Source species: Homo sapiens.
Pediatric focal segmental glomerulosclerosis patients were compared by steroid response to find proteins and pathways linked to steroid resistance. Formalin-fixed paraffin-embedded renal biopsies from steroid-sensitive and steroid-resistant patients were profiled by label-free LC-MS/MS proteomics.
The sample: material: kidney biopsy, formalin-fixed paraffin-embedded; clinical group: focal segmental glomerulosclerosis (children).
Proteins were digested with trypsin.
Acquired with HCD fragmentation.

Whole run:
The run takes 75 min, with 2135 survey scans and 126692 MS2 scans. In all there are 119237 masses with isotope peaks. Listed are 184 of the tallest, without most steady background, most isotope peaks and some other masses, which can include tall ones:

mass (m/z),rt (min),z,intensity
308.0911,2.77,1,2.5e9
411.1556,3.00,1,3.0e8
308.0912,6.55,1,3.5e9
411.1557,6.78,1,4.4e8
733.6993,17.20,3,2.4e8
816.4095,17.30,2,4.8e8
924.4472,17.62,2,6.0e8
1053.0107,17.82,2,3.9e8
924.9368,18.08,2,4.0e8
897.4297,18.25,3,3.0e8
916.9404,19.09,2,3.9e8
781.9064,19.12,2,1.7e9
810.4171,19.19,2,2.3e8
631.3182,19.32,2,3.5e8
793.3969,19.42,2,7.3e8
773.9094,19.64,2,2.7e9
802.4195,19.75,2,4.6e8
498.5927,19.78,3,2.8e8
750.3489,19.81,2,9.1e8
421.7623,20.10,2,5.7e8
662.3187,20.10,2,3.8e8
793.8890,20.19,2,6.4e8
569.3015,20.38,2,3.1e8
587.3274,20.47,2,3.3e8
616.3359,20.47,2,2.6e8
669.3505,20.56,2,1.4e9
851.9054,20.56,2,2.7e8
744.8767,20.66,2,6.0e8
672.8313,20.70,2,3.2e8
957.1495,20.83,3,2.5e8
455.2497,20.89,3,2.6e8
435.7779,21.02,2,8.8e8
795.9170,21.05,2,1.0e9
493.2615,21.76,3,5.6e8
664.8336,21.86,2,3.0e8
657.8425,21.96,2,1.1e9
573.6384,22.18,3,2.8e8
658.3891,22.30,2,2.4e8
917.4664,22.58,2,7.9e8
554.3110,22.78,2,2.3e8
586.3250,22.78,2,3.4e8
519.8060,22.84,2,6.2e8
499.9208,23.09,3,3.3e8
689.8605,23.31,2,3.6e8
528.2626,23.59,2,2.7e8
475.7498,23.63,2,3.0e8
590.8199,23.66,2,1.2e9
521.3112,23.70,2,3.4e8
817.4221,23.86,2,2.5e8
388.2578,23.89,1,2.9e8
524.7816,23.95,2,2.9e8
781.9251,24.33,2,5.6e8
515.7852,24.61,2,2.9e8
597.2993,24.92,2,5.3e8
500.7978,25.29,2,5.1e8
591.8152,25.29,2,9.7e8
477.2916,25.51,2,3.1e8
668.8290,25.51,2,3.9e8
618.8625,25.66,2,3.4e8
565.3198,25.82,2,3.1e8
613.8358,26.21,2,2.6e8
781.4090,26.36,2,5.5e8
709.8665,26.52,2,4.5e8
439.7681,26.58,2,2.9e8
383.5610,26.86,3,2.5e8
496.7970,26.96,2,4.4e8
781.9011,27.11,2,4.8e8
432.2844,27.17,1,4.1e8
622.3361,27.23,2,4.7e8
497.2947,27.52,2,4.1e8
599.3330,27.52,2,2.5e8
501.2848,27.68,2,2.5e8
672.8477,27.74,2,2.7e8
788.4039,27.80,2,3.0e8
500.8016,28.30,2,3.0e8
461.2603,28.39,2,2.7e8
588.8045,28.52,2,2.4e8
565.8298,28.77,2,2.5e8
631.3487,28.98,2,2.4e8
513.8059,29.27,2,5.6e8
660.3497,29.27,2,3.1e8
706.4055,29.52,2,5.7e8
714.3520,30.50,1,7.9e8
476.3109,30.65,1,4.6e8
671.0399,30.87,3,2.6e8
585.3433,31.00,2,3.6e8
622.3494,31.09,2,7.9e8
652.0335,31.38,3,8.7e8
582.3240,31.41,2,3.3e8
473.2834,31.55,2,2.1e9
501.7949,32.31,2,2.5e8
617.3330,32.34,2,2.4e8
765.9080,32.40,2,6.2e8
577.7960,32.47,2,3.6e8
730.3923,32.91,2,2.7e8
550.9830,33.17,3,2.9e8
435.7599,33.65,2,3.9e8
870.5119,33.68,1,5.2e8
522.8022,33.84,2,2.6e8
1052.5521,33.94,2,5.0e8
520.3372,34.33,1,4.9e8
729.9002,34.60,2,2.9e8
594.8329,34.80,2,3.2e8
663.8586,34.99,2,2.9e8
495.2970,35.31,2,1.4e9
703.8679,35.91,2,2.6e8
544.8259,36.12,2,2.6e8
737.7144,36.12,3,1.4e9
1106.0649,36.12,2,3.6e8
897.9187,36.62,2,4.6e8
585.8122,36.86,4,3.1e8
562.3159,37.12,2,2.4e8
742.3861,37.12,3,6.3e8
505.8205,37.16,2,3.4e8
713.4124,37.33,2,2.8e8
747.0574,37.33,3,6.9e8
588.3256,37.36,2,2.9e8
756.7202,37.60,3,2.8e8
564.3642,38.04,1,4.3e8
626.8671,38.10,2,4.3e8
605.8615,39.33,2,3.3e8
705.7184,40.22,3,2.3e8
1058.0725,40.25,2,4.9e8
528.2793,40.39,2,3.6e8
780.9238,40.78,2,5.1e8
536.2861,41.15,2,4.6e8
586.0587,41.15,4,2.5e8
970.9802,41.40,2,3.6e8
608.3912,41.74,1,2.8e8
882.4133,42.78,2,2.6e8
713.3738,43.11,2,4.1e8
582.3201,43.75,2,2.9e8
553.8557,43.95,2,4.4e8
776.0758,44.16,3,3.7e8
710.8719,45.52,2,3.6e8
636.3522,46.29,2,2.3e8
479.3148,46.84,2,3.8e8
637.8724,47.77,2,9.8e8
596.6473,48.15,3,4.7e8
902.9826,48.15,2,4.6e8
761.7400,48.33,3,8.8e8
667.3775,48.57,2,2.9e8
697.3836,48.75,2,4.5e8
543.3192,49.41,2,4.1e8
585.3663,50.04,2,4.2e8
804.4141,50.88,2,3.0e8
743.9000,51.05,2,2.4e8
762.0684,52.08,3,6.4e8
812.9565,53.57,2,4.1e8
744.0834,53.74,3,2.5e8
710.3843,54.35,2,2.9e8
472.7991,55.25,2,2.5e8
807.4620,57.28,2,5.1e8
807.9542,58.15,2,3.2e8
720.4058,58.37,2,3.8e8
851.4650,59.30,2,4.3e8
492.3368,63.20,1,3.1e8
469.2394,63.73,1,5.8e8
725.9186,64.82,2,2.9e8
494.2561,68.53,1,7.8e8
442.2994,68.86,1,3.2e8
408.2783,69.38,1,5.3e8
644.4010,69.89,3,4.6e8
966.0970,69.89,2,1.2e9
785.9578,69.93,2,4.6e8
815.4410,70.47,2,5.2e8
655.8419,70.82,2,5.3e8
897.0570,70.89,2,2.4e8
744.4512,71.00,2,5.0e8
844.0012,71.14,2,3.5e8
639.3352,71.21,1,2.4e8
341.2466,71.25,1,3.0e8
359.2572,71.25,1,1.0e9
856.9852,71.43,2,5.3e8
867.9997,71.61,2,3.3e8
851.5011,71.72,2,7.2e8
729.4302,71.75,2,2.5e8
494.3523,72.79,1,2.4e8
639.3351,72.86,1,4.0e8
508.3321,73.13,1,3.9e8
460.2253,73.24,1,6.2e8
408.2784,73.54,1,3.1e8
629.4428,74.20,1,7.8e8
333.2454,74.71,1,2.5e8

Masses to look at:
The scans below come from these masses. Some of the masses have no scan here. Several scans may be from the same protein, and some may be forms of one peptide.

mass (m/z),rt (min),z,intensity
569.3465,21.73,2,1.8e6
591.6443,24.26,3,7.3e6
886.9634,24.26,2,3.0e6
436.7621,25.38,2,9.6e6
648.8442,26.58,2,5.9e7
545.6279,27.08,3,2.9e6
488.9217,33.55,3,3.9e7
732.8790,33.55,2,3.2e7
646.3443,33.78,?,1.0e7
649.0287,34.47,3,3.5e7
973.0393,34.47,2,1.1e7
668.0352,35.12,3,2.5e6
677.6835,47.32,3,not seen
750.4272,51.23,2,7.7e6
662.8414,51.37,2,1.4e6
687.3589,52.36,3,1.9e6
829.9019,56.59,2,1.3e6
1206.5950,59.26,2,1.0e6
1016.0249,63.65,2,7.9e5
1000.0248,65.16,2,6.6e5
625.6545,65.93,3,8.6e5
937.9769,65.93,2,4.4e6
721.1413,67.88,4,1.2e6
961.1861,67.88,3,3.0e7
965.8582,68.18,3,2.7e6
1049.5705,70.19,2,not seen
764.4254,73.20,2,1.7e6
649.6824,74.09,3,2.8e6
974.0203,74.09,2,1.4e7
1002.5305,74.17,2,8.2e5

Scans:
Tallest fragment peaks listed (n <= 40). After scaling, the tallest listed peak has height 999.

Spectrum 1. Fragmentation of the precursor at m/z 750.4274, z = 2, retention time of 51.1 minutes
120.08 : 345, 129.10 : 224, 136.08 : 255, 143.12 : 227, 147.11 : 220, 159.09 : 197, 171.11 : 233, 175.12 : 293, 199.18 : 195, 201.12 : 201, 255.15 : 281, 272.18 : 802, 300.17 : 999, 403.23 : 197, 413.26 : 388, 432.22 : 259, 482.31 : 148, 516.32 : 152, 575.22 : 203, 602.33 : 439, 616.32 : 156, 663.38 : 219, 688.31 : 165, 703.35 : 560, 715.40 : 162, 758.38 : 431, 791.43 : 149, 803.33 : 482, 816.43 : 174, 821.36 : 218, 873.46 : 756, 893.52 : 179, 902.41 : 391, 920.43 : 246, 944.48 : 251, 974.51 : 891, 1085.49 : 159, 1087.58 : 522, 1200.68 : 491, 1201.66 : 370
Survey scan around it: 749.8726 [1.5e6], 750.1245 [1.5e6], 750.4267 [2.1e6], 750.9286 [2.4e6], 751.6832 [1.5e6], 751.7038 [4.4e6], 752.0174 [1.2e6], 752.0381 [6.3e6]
Annotation: 175.12 -> y1 | 616.32 -> y5 | 703.35 -> y6 | 816.43 -> y7 | 873.46 -> y8 | 974.51 -> y9 | 1087.58 -> y10 | 1200.68 -> y11 | 300.17 -> b2 | 413.26 -> b3 | 272.18 -> a2 | 143.12 -> internal GI-28 | 171.11 -> internal GI | 201.12 -> internal IS | 159.09 -> immonium W
Match: WLLLTGISAQQNR
Match probability: 0.99
Not ruled out: none close
Source protein: Clathrin heavy chain 1 (CLTC, Q00610)

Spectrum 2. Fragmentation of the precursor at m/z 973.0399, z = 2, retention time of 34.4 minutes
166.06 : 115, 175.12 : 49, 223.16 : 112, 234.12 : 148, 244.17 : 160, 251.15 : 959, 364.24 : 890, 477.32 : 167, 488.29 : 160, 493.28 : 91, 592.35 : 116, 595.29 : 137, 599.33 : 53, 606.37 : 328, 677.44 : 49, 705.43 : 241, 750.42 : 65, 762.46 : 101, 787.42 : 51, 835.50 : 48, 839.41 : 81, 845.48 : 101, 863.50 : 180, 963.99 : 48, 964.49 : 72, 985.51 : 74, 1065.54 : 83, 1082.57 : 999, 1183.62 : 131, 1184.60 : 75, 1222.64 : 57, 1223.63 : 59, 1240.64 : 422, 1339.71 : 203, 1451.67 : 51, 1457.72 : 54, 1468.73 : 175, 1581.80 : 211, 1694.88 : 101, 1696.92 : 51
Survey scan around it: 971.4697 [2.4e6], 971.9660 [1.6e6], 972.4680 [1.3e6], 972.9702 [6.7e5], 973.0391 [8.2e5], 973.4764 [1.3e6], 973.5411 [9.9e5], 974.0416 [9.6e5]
Annotation: 244.17 -> y2 | 488.29 -> y4 | 787.42 -> y7 | 985.51 -> y9 | 1082.57 -> y10 | 1183.62 -> y11 | 1240.64 -> y12 | 1339.71 -> y13 | 251.15 -> b2 | 364.24 -> b3 | 477.32 -> b4 | 606.37 -> b5 | 705.43 -> b6 | 762.46 -> b7 | 863.50 -> b8 | 599.33 -> y5-17 | 1065.54 -> y10-17 | 1222.64 -> y12-18 | 845.48 -> b8-18 | 223.16 -> a2 | 493.28 -> internal HIIE | 595.29 -> internal PPTGNQ | 1223.63 -> y12-18 iso1
Match: LHIIEVGTPPTGNQPFPK
Match probability: 0.99
Not ruled out: none close
Source protein: Clathrin heavy chain 1 (CLTC, Q00610)

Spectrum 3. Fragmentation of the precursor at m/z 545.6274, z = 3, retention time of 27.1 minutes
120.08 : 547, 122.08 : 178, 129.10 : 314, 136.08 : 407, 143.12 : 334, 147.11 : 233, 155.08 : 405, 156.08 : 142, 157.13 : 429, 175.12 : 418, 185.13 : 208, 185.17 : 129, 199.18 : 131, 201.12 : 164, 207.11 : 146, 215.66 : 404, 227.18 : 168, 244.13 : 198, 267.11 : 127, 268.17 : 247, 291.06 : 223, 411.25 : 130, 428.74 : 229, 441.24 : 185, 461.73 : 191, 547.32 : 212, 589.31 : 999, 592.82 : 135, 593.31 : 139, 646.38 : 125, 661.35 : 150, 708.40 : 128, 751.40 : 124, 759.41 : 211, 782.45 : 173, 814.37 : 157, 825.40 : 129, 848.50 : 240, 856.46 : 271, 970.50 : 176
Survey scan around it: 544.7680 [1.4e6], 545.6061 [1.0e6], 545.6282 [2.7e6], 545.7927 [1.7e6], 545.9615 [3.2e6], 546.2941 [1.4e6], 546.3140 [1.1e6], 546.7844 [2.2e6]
Annotation: 175.12 -> y1 | 215.66 -> y3^2+ | 708.40 -> y5 | 411.25 -> y6^2+ | 592.82 -> y9^2+ | 661.35 -> y10^2+ | 441.24 -> y10^3+ | 185.13 -> b2 | 814.37 -> b7 | 157.13 -> a2 | 120.08 -> immonium F | 136.08 -> immonium Y
Match: ALEHFTDLYDIK[+14.0157]R
Match probability: 0.70
Not ruled out: ALEHFTDLYD[+14.0157]IKR - 0.15; another sequence or form - 0.15
Same sequence; the site is what is uncertain.
Source protein: Clathrin heavy chain 1 (CLTC, Q00610)

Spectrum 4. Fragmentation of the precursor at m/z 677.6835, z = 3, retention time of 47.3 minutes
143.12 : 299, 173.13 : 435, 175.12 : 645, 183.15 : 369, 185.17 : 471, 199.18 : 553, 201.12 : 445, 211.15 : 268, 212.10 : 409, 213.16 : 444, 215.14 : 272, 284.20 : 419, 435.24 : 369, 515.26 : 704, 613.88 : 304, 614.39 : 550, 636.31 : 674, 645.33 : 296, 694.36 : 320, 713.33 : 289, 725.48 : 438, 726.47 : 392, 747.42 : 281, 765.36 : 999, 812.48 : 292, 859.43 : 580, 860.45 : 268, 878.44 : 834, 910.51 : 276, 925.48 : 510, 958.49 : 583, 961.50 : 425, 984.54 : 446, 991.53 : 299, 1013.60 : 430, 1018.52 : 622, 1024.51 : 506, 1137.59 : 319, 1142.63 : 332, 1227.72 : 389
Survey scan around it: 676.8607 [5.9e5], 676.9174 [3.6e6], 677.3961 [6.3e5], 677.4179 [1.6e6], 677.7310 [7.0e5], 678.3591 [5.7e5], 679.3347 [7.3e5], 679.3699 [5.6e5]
Annotation: 175.12 -> y1 | 435.24 -> y3 | 636.31 -> y5 | 765.36 -> y6 | 878.44 -> y7 | 991.53 -> y8
Match: K[+27.9949]DPELWGSVLLESNPYR
Match probability: 0.25
Not ruled out: [+27.9949]-KDPELWGSVLLESNPYR - 0.10; another sequence or form - 0.65
Same sequence; the site is what is uncertain.
Source protein: Clathrin heavy chain 1 (CLTC, Q00610), if the peptide is right

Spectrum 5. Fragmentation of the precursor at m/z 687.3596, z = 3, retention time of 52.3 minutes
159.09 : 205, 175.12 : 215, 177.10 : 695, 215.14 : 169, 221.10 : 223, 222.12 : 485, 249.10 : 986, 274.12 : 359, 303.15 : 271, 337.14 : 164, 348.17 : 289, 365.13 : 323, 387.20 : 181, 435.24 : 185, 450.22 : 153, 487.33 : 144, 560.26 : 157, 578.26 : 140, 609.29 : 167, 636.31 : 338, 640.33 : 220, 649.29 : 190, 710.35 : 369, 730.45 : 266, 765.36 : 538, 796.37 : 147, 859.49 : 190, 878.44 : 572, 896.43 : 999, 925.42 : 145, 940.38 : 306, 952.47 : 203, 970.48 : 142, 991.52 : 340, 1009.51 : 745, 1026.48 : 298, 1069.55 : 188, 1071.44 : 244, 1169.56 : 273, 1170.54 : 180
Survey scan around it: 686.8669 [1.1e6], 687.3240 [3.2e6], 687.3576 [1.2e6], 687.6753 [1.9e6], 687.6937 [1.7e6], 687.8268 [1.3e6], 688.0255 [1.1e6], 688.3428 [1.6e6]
Annotation: 175.12 -> y1 | 435.24 -> y3 | 636.31 -> y5 | 765.36 -> y6 | 878.44 -> y7 | 991.52 -> y8 | 640.33 -> b5 | 970.48 -> b8 | 1069.55 -> b9 | 159.09 -> immonium W
Match: [+57.0215]-KDPELWGSVLLESNPYR
Match probability: 0.30
Not ruled out: K[+57.0215]DPELWGSVLLESNPYR - 0.15; KDPE[+57.0215]LWGSVLLESNPYR - 0.10; KD[+57.0215]PELWGSVLLESNPYR - 0.10; another sequence or form - 0.35
Same sequence; the site is what is uncertain.
Source protein: Clathrin heavy chain 1 (CLTC, Q00610), if the peptide is right

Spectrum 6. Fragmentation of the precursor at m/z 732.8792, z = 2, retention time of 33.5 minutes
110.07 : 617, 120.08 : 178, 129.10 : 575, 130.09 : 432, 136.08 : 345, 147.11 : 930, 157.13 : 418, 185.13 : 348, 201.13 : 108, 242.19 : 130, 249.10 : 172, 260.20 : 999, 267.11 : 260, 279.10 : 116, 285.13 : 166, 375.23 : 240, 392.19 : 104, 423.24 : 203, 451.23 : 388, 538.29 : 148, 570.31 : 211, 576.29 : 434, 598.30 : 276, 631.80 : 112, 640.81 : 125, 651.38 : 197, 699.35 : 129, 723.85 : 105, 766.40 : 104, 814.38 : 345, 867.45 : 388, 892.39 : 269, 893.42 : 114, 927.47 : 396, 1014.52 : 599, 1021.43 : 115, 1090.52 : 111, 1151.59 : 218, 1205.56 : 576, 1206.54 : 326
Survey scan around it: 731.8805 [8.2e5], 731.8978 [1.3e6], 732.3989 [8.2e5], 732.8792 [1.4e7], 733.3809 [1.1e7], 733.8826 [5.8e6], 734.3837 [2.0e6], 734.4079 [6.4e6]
Annotation: 147.11 -> y1 | 260.20 -> y2 | 375.23 -> y3 | 538.29 -> y4 | 651.38 -> y5 | 766.40 -> y6 | 867.45 -> y7 | 1014.52 -> y8 | 1151.59 -> y9 | 576.29 -> y9^2+ | 640.81 -> y10^2+ | 185.13 -> b2 | 451.23 -> b4 | 598.30 -> b5 | 699.35 -> b6 | 814.38 -> b7 | 927.47 -> b8 | 1090.52 -> b9 | 1205.56 -> b10 | 129.10 -> y1-18 | 130.09 -> y1-17 | 242.19 -> y2-18 | 631.80 -> y10-18^2+ | 157.13 -> a2 | 423.24 -> a4 | 570.31 -> a5 | 249.10 -> internal EH-18 | 267.11 -> internal EH | 285.13 -> internal HF | 392.19 -> internal DLY | 110.07 -> immonium H | 120.08 -> immonium F | 136.08 -> immonium Y
Match: ALEHFTDLYDIK
Match probability: 0.99
Not ruled out: none close
Source protein: Clathrin heavy chain 1 (CLTC, Q00610)

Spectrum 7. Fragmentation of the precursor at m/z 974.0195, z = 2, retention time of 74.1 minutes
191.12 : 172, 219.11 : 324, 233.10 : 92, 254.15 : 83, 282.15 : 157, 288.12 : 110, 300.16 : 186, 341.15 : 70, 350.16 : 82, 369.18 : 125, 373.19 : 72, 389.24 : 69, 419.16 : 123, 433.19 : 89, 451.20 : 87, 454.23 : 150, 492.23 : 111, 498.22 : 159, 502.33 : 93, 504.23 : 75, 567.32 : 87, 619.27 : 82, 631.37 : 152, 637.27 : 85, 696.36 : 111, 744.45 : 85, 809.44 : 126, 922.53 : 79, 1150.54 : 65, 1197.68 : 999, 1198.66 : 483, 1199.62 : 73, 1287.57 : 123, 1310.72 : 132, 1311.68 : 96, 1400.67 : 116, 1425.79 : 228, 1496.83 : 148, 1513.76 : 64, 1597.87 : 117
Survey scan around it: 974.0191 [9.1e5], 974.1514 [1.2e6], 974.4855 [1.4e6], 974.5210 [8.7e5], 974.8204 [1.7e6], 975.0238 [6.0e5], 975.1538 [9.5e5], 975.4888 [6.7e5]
Annotation: 389.24 -> y3 | 502.33 -> y4 | 631.37 -> y5 | 744.45 -> y6 | 1197.68 -> y10 | 1425.79 -> y12 | 1496.83 -> y13 | 1597.87 -> y14 | 219.11 -> b2 | 350.16 -> b3 | 451.20 -> b4 | 637.27 -> b6 | 433.19 -> b4-18 | 504.23 -> b5-18 | 191.12 -> a2 | 233.10 -> internal MT | 288.12 -> internal TAD | 300.16 -> internal ADL | 341.15 -> internal PNE | 419.16 -> internal MTAD | 454.23 -> internal LPNE | 567.32 -> internal PNELI | 696.36 -> internal PNELIE
Match: AFMTADLPNELIELLEK
Match probability: 0.99
Not ruled out: none close
Source protein: Clathrin heavy chain 1 (CLTC, Q00610) (or a close relative)

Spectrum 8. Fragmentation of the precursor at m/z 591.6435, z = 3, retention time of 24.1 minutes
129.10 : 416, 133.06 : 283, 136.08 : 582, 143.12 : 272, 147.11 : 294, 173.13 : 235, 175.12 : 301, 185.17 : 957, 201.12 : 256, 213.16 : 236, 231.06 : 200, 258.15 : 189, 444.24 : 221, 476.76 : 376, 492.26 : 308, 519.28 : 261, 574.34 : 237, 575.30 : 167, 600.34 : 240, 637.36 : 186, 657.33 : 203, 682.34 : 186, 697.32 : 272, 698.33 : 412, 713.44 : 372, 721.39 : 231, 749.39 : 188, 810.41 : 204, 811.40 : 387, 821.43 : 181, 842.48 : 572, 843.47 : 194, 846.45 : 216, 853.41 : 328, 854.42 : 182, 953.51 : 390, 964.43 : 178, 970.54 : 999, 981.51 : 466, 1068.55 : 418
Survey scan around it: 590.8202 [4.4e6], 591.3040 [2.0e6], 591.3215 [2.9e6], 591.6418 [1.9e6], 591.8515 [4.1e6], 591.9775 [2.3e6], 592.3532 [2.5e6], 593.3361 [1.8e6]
Annotation: 147.11 -> y1 | 519.28 -> y5 | 682.34 -> y6 | 853.41 -> y8 | 574.34 -> b5 | 129.10 -> y1-18 | 201.12 -> y2-17 | 964.43 -> y9-17 | 136.08 -> immonium Y
Match: KFNALFAQGNYSE[+14.0157]AAK
Match probability: 0.35
Not ruled out: another sequence or form - 0.65
Source protein: Clathrin heavy chain 1 (CLTC, Q00610), if the peptide is right

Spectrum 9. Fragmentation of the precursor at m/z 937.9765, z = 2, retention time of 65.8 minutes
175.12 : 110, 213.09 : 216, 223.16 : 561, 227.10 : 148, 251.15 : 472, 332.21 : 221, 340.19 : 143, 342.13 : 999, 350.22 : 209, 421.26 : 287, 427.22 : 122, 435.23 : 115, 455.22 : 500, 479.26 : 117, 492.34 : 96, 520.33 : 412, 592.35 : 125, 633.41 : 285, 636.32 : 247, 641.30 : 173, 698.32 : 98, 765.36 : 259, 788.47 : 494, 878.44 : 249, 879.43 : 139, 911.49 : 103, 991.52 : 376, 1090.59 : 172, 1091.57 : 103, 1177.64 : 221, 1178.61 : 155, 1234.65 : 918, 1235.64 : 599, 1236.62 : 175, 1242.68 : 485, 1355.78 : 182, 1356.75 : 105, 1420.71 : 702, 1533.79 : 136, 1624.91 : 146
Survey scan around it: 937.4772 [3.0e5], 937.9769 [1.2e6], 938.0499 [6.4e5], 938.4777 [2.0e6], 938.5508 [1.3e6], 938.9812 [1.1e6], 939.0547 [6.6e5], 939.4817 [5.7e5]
Annotation: 175.12 -> y1 | 435.23 -> y3 | 636.32 -> y5 | 765.36 -> y6 | 878.44 -> y7 | 991.52 -> y8 | 1090.59 -> y9 | 1177.64 -> y10 | 1234.65 -> y11 | 1420.71 -> y12 | 1533.79 -> y13 | 213.09 -> b2 | 342.13 -> b3 | 455.22 -> b4 | 641.30 -> b5 | 698.32 -> b6 | 427.22 -> a4 | 227.10 -> internal PE | 340.19 -> internal PEL
Match: DPELWGSVLLESNPYR
Match probability: 0.99
Not ruled out: none close
Source protein: Clathrin heavy chain 1 (CLTC, Q00610)
Probable second peptide in the scan: HIVAVLPEIDPVLFQGK (2+, m/z 938.05): 251.15 -> b2 | 350.22 -> b3 | 421.26 -> b4 | 479.26 -> y4 | 520.33 -> b5 | 592.35 -> y5 | 633.41 -> b6 | 788.47 -> y7 | 1242.68 -> y11

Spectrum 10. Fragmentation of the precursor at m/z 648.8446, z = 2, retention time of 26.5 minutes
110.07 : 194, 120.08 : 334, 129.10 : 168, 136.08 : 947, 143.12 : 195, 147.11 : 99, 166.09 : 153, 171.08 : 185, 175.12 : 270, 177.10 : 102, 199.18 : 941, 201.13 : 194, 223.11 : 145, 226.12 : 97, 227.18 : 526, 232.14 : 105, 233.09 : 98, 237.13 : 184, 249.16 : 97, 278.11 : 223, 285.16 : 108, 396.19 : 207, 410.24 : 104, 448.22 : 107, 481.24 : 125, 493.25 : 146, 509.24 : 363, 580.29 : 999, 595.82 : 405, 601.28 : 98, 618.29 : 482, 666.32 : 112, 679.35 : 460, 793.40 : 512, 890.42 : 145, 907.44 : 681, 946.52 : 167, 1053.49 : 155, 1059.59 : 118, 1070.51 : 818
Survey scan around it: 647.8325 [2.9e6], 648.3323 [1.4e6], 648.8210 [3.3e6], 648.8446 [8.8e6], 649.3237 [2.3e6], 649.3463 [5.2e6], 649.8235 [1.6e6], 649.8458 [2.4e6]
Annotation: 175.12 -> y1 | 232.14 -> y2 | 493.25 -> y4 | 580.29 -> y5 | 679.35 -> y6 | 793.40 -> y7 | 907.44 -> y8 | 1070.51 -> y9 | 227.18 -> b2 | 890.42 -> y8-17 | 1053.49 -> y9-17 | 199.18 -> a2 | 278.11 -> internal YN | 448.22 -> internal VSNF | 120.08 -> immonium F | 136.08 -> immonium Y
Match: LLYNNVSNFGR
Match probability: 0.99
Not ruled out: none close
Source protein: Clathrin heavy chain 1 (CLTC, Q00610)

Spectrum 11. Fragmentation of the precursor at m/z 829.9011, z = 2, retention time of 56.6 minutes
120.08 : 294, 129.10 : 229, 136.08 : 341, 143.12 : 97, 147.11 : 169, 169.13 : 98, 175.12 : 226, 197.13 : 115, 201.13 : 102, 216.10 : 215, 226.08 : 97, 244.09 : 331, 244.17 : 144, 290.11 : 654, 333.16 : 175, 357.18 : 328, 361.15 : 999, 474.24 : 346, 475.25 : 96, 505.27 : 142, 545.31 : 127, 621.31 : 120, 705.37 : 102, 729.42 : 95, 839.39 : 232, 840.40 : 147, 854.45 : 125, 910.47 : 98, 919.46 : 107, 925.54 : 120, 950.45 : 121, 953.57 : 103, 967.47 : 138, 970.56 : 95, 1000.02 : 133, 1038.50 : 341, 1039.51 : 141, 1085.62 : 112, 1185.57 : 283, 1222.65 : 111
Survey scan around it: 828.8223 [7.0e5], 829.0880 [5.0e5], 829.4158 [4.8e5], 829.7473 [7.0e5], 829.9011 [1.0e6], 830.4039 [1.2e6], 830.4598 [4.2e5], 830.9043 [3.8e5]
Annotation: 147.11 -> y1 | 505.27 -> y5 | 839.39 -> y8 | 967.47 -> y9 | 1038.50 -> y10 | 1185.57 -> y11 | 290.11 -> b2 | 361.15 -> b3 | 474.24 -> b4 | 621.31 -> b5 | 129.10 -> y1-18 | 201.13 -> y2-17 | 333.16 -> a3 | 120.08 -> immonium F | 136.08 -> immonium Y
Match: [+27.9949]-FNALFAQGNYSEAAK
Match probability: 0.90
Not ruled out: none close
Source protein: Clathrin heavy chain 1 (CLTC, Q00610)

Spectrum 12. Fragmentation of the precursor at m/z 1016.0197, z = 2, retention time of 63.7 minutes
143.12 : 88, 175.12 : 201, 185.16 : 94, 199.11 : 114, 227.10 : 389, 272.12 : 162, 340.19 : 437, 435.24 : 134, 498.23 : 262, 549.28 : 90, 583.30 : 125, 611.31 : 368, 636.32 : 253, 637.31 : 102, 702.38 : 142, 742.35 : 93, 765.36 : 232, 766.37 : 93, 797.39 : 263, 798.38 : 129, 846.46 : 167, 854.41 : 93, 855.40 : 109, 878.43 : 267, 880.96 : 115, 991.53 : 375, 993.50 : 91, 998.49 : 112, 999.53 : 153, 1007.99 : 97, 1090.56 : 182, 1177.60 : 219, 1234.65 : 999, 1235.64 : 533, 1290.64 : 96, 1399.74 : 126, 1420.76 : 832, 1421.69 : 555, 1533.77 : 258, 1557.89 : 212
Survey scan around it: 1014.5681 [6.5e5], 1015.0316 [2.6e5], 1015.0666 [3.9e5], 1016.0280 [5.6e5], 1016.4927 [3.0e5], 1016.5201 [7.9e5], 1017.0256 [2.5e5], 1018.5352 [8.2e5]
Against scan 9, the neutral mass is about 156.09 Da heavier. Recurring here: scan 9's y1, y3, y5, y6, y7, y8 and y11. Moved by the same mass: scan 9's b3 to 498.23 (b4 here), b4 to 611.31 (b5 here), b5 to 797.39 (b6 here), b6 to 854.41 (b7 here).
Annotation: 175.12 -> y1 | 435.24 -> y3 | 549.28 -> y4 | 636.32 -> y5 | 765.36 -> y6 | 878.43 -> y7 | 991.53 -> y8 | 1177.60 -> y10 | 1234.65 -> y11 | 1420.76 -> y12 | 272.12 -> b2 | 498.23 -> b4 | 611.31 -> b5 | 797.39 -> b6 | 854.41 -> b7 | 340.19 -> internal PEL | 583.30 -> internal PELWG
Match: K[+27.9949]DPELWGSVLLESNPYR
Match probability: 0.75
Not ruled out: [+27.9949]-KDPELWGSVLLESNPYR - 0.15
Same sequence; the site is what is uncertain.
Source protein: Clathrin heavy chain 1 (CLTC, Q00610)

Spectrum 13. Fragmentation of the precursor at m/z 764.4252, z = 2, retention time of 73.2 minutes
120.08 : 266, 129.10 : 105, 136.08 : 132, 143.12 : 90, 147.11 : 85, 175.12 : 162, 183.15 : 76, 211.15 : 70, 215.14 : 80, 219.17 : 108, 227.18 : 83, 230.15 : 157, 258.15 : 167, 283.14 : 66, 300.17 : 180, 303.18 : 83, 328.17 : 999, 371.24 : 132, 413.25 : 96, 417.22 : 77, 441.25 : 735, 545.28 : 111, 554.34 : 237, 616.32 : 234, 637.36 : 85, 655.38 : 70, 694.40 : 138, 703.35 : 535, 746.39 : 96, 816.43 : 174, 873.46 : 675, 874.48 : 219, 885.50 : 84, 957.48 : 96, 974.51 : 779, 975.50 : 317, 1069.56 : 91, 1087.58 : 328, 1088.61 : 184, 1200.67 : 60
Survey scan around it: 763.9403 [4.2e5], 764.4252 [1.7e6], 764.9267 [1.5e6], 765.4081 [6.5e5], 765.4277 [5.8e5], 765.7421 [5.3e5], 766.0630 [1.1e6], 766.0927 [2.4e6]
Against scan 1, the neutral mass is about 28.00 Da heavier. The peaks in common include that scan's y1, y5, y6, y7, y8, y9, y10 and y11. Shifted by that mass: scan 1's b2 to 328.17, b3 to 441.25.
Annotation: 175.12 -> y1 | 417.22 -> y3 | 545.28 -> y4 | 616.32 -> y5 | 703.35 -> y6 | 816.43 -> y7 | 873.46 -> y8 | 974.51 -> y9 | 1087.58 -> y10 | 1200.67 -> y11 | 328.17 -> b2 | 441.25 -> b3 | 554.34 -> b4 | 655.38 -> b5 | 957.48 -> y9-17 | 694.40 -> b6-18 | 300.17 -> a2 | 215.14 -> internal LT | 227.18 -> internal LL | 258.15 -> internal GIS
Match: [+27.9949]-WLLLTGISAQQNR
Match probability: 0.90
Not ruled out: none close
Source protein: Clathrin heavy chain 1 (CLTC, Q00610)

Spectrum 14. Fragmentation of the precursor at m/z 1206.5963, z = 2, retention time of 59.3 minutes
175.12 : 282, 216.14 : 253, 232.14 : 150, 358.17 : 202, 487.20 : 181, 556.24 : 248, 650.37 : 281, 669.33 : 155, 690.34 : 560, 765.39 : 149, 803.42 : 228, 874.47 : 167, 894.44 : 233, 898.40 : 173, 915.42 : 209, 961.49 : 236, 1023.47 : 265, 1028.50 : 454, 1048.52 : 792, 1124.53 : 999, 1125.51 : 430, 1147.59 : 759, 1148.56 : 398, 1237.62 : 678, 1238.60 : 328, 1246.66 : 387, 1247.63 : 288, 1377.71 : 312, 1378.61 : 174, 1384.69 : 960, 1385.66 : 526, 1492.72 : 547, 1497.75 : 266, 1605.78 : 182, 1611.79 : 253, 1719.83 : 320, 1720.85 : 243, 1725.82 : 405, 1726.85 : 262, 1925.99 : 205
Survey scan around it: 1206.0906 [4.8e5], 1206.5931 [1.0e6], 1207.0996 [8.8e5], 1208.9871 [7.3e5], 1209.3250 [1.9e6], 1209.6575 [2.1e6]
Annotation: none made
Match: no reliable match

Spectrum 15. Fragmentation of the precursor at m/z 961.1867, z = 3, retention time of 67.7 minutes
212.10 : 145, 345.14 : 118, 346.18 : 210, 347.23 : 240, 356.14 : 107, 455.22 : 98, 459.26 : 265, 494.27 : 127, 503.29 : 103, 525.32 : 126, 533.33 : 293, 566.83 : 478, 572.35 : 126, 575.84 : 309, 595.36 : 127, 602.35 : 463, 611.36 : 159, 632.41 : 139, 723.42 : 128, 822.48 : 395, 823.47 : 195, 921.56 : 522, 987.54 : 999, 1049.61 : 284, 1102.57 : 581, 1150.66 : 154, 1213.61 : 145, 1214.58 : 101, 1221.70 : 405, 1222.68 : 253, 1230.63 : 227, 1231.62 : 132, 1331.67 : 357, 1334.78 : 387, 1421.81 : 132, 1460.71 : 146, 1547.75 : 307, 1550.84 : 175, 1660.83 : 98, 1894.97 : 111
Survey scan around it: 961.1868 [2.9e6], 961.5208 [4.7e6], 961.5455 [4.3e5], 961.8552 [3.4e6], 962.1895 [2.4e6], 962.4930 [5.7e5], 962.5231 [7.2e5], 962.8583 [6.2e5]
Annotation: 347.23 -> y3 | 533.33 -> y5 | 632.41 -> y6 | 987.54 -> y9 | 494.27 -> y9^2+ | 1102.57 -> y10 | 1230.63 -> y11 | 1331.67 -> y12 | 1460.71 -> y13 | 1547.75 -> y14 | 1660.83 -> y15 | 595.36 -> b5 | 723.42 -> b6 | 822.48 -> b7 | 921.56 -> b8 | 1049.61 -> b9 | 1150.66 -> b10 | 575.84 -> b10^2+ | 1221.70 -> b11 | 611.36 -> b11^2+ | 1334.78 -> b12 | 1421.81 -> b13 | 1550.84 -> b14 | 1894.97 -> b17 | 1213.61 -> y11-17 | 566.83 -> b10-18^2+ | 602.35 -> b11-18^2+ | 345.14 -> internal TQD | 455.22 -> internal PEEV
Match: RPLIDQVVQTALSETQDPEEVSVTVK
Match probability: 0.99
Not ruled out: none close
Source protein: Clathrin heavy chain 1 (CLTC, Q00610)

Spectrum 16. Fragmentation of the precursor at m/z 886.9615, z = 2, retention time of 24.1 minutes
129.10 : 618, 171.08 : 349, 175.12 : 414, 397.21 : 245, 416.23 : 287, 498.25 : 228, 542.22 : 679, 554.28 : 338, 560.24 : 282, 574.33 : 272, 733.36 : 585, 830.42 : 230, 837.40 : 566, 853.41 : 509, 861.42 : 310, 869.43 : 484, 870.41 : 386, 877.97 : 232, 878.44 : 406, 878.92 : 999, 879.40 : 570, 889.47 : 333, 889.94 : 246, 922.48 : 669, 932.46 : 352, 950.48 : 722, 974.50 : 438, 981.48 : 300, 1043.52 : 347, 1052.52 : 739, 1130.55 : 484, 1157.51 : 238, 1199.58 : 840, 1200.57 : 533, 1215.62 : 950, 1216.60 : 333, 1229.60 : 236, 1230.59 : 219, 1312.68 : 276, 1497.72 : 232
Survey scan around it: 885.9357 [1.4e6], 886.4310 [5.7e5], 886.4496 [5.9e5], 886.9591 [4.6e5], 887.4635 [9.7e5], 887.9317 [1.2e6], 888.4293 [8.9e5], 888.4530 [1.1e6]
Annotation: 853.41 -> y8 | 981.48 -> y9 | 1052.52 -> y10 | 1199.58 -> y11 | 1312.68 -> y12 | 1497.72 -> y14 | 574.33 -> b5 | 129.10 -> y1-18 | 877.97 -> prec-18^2+ | 878.44 -> prec-17^2+
Match: KFNALFAQGNYSE[+14.0157]AAK
Match probability: 0.30
Not ruled out: KFNALFAQGNYSEAAK[+14.0157] - 0.05; another sequence or form - 0.65
Same sequence; the site is what is uncertain.
Source protein: Clathrin heavy chain 1 (CLTC, Q00610), if the peptide is right

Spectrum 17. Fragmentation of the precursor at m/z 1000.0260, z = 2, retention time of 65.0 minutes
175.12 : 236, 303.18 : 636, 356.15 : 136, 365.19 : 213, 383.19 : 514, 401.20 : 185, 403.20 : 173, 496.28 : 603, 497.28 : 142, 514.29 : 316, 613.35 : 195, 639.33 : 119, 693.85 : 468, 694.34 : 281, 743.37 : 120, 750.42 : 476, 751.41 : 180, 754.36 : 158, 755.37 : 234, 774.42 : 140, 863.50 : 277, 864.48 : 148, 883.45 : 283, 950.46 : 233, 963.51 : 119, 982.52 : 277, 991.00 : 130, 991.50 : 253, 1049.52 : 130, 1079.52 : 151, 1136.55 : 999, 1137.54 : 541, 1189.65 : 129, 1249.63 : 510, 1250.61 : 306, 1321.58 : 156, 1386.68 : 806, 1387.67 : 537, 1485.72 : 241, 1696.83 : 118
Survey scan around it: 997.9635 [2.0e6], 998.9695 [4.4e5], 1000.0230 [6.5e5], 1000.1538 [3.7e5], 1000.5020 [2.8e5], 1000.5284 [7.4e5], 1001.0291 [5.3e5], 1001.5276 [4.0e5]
Annotation: 175.12 -> y1 | 303.18 -> y3 | 950.46 -> y9 | 1079.52 -> y10 | 1136.55 -> y11 | 1249.63 -> y12 | 1386.68 -> y13 | 693.85 -> y13^2+ | 1485.72 -> y14 | 743.37 -> y14^2+ | 401.20 -> b4 | 514.29 -> b5 | 613.35 -> b6 | 750.42 -> b7 | 863.50 -> b8 | 1696.83 -> b16 | 383.19 -> b4-18 | 496.28 -> b5-18 | 991.00 -> prec-18^2+ | 991.50 -> prec-17^2+
Match: [+27.9949]-LASTLVHLGEYQAAVDGAR
Match probability: 0.90
Not ruled out: none close
Source protein: Clathrin heavy chain 1 (CLTC, Q00610)

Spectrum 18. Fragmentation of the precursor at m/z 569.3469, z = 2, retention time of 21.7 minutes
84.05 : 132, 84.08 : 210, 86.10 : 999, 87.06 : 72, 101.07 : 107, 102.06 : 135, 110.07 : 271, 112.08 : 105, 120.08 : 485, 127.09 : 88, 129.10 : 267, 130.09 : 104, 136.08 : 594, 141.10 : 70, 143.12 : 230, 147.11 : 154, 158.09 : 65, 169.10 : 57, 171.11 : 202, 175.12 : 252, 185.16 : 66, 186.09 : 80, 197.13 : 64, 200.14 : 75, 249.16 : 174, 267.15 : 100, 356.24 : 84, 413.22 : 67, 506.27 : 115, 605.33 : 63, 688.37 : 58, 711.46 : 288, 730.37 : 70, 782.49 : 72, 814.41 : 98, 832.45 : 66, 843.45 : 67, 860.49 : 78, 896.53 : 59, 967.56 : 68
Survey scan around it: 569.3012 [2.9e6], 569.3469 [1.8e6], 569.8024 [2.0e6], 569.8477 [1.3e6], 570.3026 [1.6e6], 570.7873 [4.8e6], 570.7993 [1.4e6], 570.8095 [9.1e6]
Annotation: 175.12 -> y1 | 711.46 -> y6 | 356.24 -> y6^2+ | 782.49 -> y7 | 896.53 -> y8 | 967.56 -> y9 | 171.11 -> b2 | 158.09 -> y1-17 | 506.27 -> b6-18 | 143.12 -> a2 | 86.10 -> immonium L/I | 87.06 -> immonium N
Match: VAANAPK[+27.9949]GILR
Match probability: 0.85
Not ruled out: another sequence or form - 0.15
Source protein: Clathrin heavy chain 1 (CLTC, Q00610)

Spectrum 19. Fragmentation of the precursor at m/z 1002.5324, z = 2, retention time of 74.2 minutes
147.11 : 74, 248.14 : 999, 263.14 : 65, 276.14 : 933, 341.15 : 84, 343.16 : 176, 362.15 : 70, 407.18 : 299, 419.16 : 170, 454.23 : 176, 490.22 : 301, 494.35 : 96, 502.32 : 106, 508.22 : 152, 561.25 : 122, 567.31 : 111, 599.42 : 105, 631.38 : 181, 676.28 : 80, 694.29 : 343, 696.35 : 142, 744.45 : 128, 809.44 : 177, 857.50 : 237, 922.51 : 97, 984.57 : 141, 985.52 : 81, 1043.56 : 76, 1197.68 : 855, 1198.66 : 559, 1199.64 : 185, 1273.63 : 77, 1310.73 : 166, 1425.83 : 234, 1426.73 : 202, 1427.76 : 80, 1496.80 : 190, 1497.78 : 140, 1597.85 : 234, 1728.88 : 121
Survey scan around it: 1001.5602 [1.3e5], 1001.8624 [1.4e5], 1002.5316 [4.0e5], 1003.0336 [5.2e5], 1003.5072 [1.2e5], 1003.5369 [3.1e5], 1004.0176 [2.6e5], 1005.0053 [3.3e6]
Relative to scan 7, this peptide measures about 57.03 Da heavier. The peaks in common include scan 7's y4, y6, y10, y13 and y14. Shifted by that mass: that scan's b2 to 276.14, b3 to 407.18, b4 to 508.22, b6 to 694.29.
Annotation: 147.11 -> y1 | 502.32 -> y4 | 744.45 -> y6 | 1197.68 -> y10 | 1310.73 -> y11 | 1496.80 -> y13 | 1597.85 -> y14 | 276.14 -> b2 | 407.18 -> b3 | 508.22 -> b4 | 694.29 -> b6 | 1728.88 -> b15 | 490.22 -> b4-18 | 561.25 -> b5-18 | 676.28 -> b6-18 | 248.14 -> a2 | 419.16 -> internal MTAD | 696.35 -> internal PNELIE
Match: [+57.0215]-AFMTADLPNELIELLEK
Match probability: 0.70
Not ruled out: another sequence or form - 0.30
Source protein: Clathrin heavy chain 1 (CLTC, Q00610) (or a close relative), if the peptide is right

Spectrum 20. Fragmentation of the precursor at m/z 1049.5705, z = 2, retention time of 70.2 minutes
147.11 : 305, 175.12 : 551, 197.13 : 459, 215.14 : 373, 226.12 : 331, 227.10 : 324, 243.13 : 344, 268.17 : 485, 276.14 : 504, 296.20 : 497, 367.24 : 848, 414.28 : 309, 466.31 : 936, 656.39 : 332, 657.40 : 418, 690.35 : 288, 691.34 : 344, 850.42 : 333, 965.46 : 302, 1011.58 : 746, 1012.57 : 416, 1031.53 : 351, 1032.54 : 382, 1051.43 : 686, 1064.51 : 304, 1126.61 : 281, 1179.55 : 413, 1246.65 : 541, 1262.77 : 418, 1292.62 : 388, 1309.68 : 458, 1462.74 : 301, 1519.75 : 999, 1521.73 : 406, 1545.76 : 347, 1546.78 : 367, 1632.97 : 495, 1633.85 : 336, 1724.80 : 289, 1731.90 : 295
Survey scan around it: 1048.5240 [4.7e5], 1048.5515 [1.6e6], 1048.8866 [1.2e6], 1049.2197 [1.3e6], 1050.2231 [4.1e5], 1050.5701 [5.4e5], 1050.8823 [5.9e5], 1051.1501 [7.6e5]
Annotation: 147.11 -> y1 | 1064.51 -> y9 | 1292.62 -> y11 | 1462.74 -> y13 | 1519.75 -> y14 | 1731.90 -> y16 | 268.17 -> b2 | 367.24 -> b3 | 466.31 -> b4 | 296.20 -> internal PVV
Match: [+57.0215]-LPVVIGGLLDVDC[+57.0215]SEDVIK
Match probability: 0.35
Not ruled out: another sequence or form - 0.65
Source protein: Clathrin heavy chain 1 (CLTC, Q00610), if the peptide is right

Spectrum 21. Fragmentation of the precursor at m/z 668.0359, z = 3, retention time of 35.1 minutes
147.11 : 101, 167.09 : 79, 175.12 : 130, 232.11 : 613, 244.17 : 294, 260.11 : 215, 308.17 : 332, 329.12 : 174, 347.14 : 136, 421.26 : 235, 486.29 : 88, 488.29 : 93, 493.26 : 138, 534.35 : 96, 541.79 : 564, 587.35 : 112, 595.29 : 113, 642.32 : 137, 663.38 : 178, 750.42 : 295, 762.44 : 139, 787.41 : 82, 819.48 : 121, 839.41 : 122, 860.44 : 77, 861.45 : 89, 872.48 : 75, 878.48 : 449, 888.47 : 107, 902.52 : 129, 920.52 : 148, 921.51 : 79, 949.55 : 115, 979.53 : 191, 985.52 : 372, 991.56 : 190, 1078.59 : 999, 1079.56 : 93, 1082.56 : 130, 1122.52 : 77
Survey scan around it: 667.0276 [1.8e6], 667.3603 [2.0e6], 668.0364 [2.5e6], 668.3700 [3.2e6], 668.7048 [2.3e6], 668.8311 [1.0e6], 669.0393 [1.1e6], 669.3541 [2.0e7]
Relative to scan 2, this peptide measures about 57.02 Da heavier. The peaks in common include scan 2's y2, y4, y7, y9 and y10. Moved by the same mass: scan 2's b2 to 308.17, b3 to 421.26, b5 to 663.38, b6 to 762.44, b7 to 819.48.
Annotation: 147.11 -> y1 | 244.17 -> y2 | 488.29 -> y4 | 787.41 -> y7 | 888.47 -> y8 | 985.52 -> y9 | 493.26 -> y9^2+ | 1082.56 -> y10 | 541.79 -> y10^2+ | 308.17 -> b2 | 421.26 -> b3 | 663.38 -> b5 | 762.44 -> b6 | 819.48 -> b7 | 920.52 -> b8 | 902.52 -> b8-18 | 595.29 -> internal PPTGNQ
Match: LH[+57.0215]IIEVGTPPTGNQPFPK
Match probability: 0.55
Not ruled out: [+57.0215]-LHIIEVGTPPTGNQPFPK - 0.15; another sequence or form - 0.30
Same sequence; the site is what is uncertain.
Source protein: Clathrin heavy chain 1 (CLTC, Q00610), if the peptide is right

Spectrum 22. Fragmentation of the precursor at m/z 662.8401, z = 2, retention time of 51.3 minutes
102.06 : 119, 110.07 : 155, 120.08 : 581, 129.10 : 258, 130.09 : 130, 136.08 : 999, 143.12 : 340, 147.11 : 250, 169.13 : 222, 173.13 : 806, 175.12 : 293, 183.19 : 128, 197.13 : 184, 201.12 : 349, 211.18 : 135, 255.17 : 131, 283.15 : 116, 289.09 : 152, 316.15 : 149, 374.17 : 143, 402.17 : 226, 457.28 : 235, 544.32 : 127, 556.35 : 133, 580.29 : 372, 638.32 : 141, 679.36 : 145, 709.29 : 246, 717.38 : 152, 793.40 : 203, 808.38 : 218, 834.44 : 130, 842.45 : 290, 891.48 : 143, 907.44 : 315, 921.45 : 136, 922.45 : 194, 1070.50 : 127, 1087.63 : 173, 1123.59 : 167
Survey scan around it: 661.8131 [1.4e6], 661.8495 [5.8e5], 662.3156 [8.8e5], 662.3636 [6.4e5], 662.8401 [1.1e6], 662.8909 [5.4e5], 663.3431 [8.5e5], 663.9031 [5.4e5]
Relative to scan 10, the neutral mass is about 27.99 Da heavier. Shared peaks include that scan's y1, y5, y6, y7, y8 and y9. Shifted by that mass: scan 10's b2 to 255.17.
Annotation: 175.12 -> y1 | 580.29 -> y5 | 679.36 -> y6 | 793.40 -> y7 | 907.44 -> y8 | 1070.50 -> y9 | 255.17 -> b2 | 120.08 -> immonium F | 136.08 -> immonium Y
Match: [+27.9949]-LLYNNVSNFGR
Match probability: 0.85
Not ruled out: another sequence or form - 0.15
Source protein: Clathrin heavy chain 1 (CLTC, Q00610)

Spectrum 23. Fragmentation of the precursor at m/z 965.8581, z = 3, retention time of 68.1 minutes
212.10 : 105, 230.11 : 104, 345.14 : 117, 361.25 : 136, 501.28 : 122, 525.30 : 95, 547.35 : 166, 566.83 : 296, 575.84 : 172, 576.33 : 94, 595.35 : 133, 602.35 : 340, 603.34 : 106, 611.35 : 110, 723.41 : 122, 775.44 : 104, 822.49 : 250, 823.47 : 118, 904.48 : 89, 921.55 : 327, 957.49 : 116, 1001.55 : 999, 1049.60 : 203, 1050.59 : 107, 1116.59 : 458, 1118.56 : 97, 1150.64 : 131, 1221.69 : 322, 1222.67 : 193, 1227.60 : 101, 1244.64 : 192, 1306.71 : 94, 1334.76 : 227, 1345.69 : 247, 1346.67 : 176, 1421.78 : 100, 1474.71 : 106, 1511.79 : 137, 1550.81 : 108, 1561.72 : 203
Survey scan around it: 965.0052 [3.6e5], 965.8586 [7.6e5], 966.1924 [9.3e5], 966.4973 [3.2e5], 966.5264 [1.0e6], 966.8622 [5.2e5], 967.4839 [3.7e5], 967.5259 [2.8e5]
Annotation: none made
Match: no reliable match

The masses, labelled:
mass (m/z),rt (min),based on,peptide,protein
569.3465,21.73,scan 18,VAANAPK[+27.9949]GILR,CLTC
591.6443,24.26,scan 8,KFNALFAQGNYSE[+14.0157]AAK (only a guess),"CLTC, if the peptide is right"
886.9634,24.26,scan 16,KFNALFAQGNYSE[+14.0157]AAK (only a guess),"CLTC, if the peptide is right"
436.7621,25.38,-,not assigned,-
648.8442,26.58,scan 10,LLYNNVSNFGR,CLTC
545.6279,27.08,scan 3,ALEHFTDLYDIK[+14.0157]R (site uncertain),CLTC
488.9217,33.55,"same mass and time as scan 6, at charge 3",ALEHFTDLYDIK,CLTC
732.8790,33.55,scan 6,ALEHFTDLYDIK,CLTC
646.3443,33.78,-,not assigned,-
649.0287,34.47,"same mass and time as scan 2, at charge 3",LHIIEVGTPPTGNQPFPK,CLTC
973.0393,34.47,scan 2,LHIIEVGTPPTGNQPFPK,CLTC
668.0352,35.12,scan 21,LH[+57.0215]IIEVGTPPTGNQPFPK (uncertain),"CLTC, if the peptide is right"
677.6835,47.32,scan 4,K[+27.9949]DPELWGSVLLESNPYR (only a guess),"CLTC, if the peptide is right"
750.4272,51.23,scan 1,WLLLTGISAQQNR,CLTC
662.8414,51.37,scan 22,[+27.9949]-LLYNNVSNFGR,CLTC
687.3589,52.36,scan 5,[+57.0215]-KDPELWGSVLLESNPYR (only a guess),"CLTC, if the peptide is right"
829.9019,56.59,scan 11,[+27.9949]-FNALFAQGNYSEAAK,CLTC
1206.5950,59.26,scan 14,not assigned,-
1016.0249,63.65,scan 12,K[+27.9949]DPELWGSVLLESNPYR (site uncertain),CLTC
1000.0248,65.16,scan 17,[+27.9949]-LASTLVHLGEYQAAVDGAR,CLTC
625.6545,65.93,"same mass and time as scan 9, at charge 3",DPELWGSVLLESNPYR,CLTC
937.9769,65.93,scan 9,DPELWGSVLLESNPYR,CLTC
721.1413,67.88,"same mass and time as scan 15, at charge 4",RPLIDQVVQTALSETQDPEEVSVTVK,CLTC
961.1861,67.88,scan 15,RPLIDQVVQTALSETQDPEEVSVTVK,CLTC
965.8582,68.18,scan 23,not assigned,-
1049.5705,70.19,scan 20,[+57.0215]-LPVVIGGLLDVDC[+57.0215]SEDVIK (only a guess),"CLTC, if the peptide is right"
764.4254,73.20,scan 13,[+27.9949]-WLLLTGISAQQNR,CLTC
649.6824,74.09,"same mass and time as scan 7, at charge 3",AFMTADLPNELIELLEK,CLTC (or a close relative)
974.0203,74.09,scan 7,AFMTADLPNELIELLEK,CLTC (or a close relative)
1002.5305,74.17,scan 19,[+57.0215]-AFMTADLPNELIELLEK (uncertain),"CLTC (or a close relative), if the peptide is right"

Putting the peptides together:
- Scans 1, 2, 3, 6, 7, 9, 10, 11, 12, 13, 15, 17, 18 and 22: 12 peptides of Clathrin heavy chain 1 (CLTC, Q00610). These scans cover residues 164-176, 228-245, 368-393, 626-638, 951-1010 and 1216-1245 of its 1675 residues. 1 of the peptides could also come from a close relative. Scans 4, 5, 8, 16, 19, 20 and 21 may belong here too.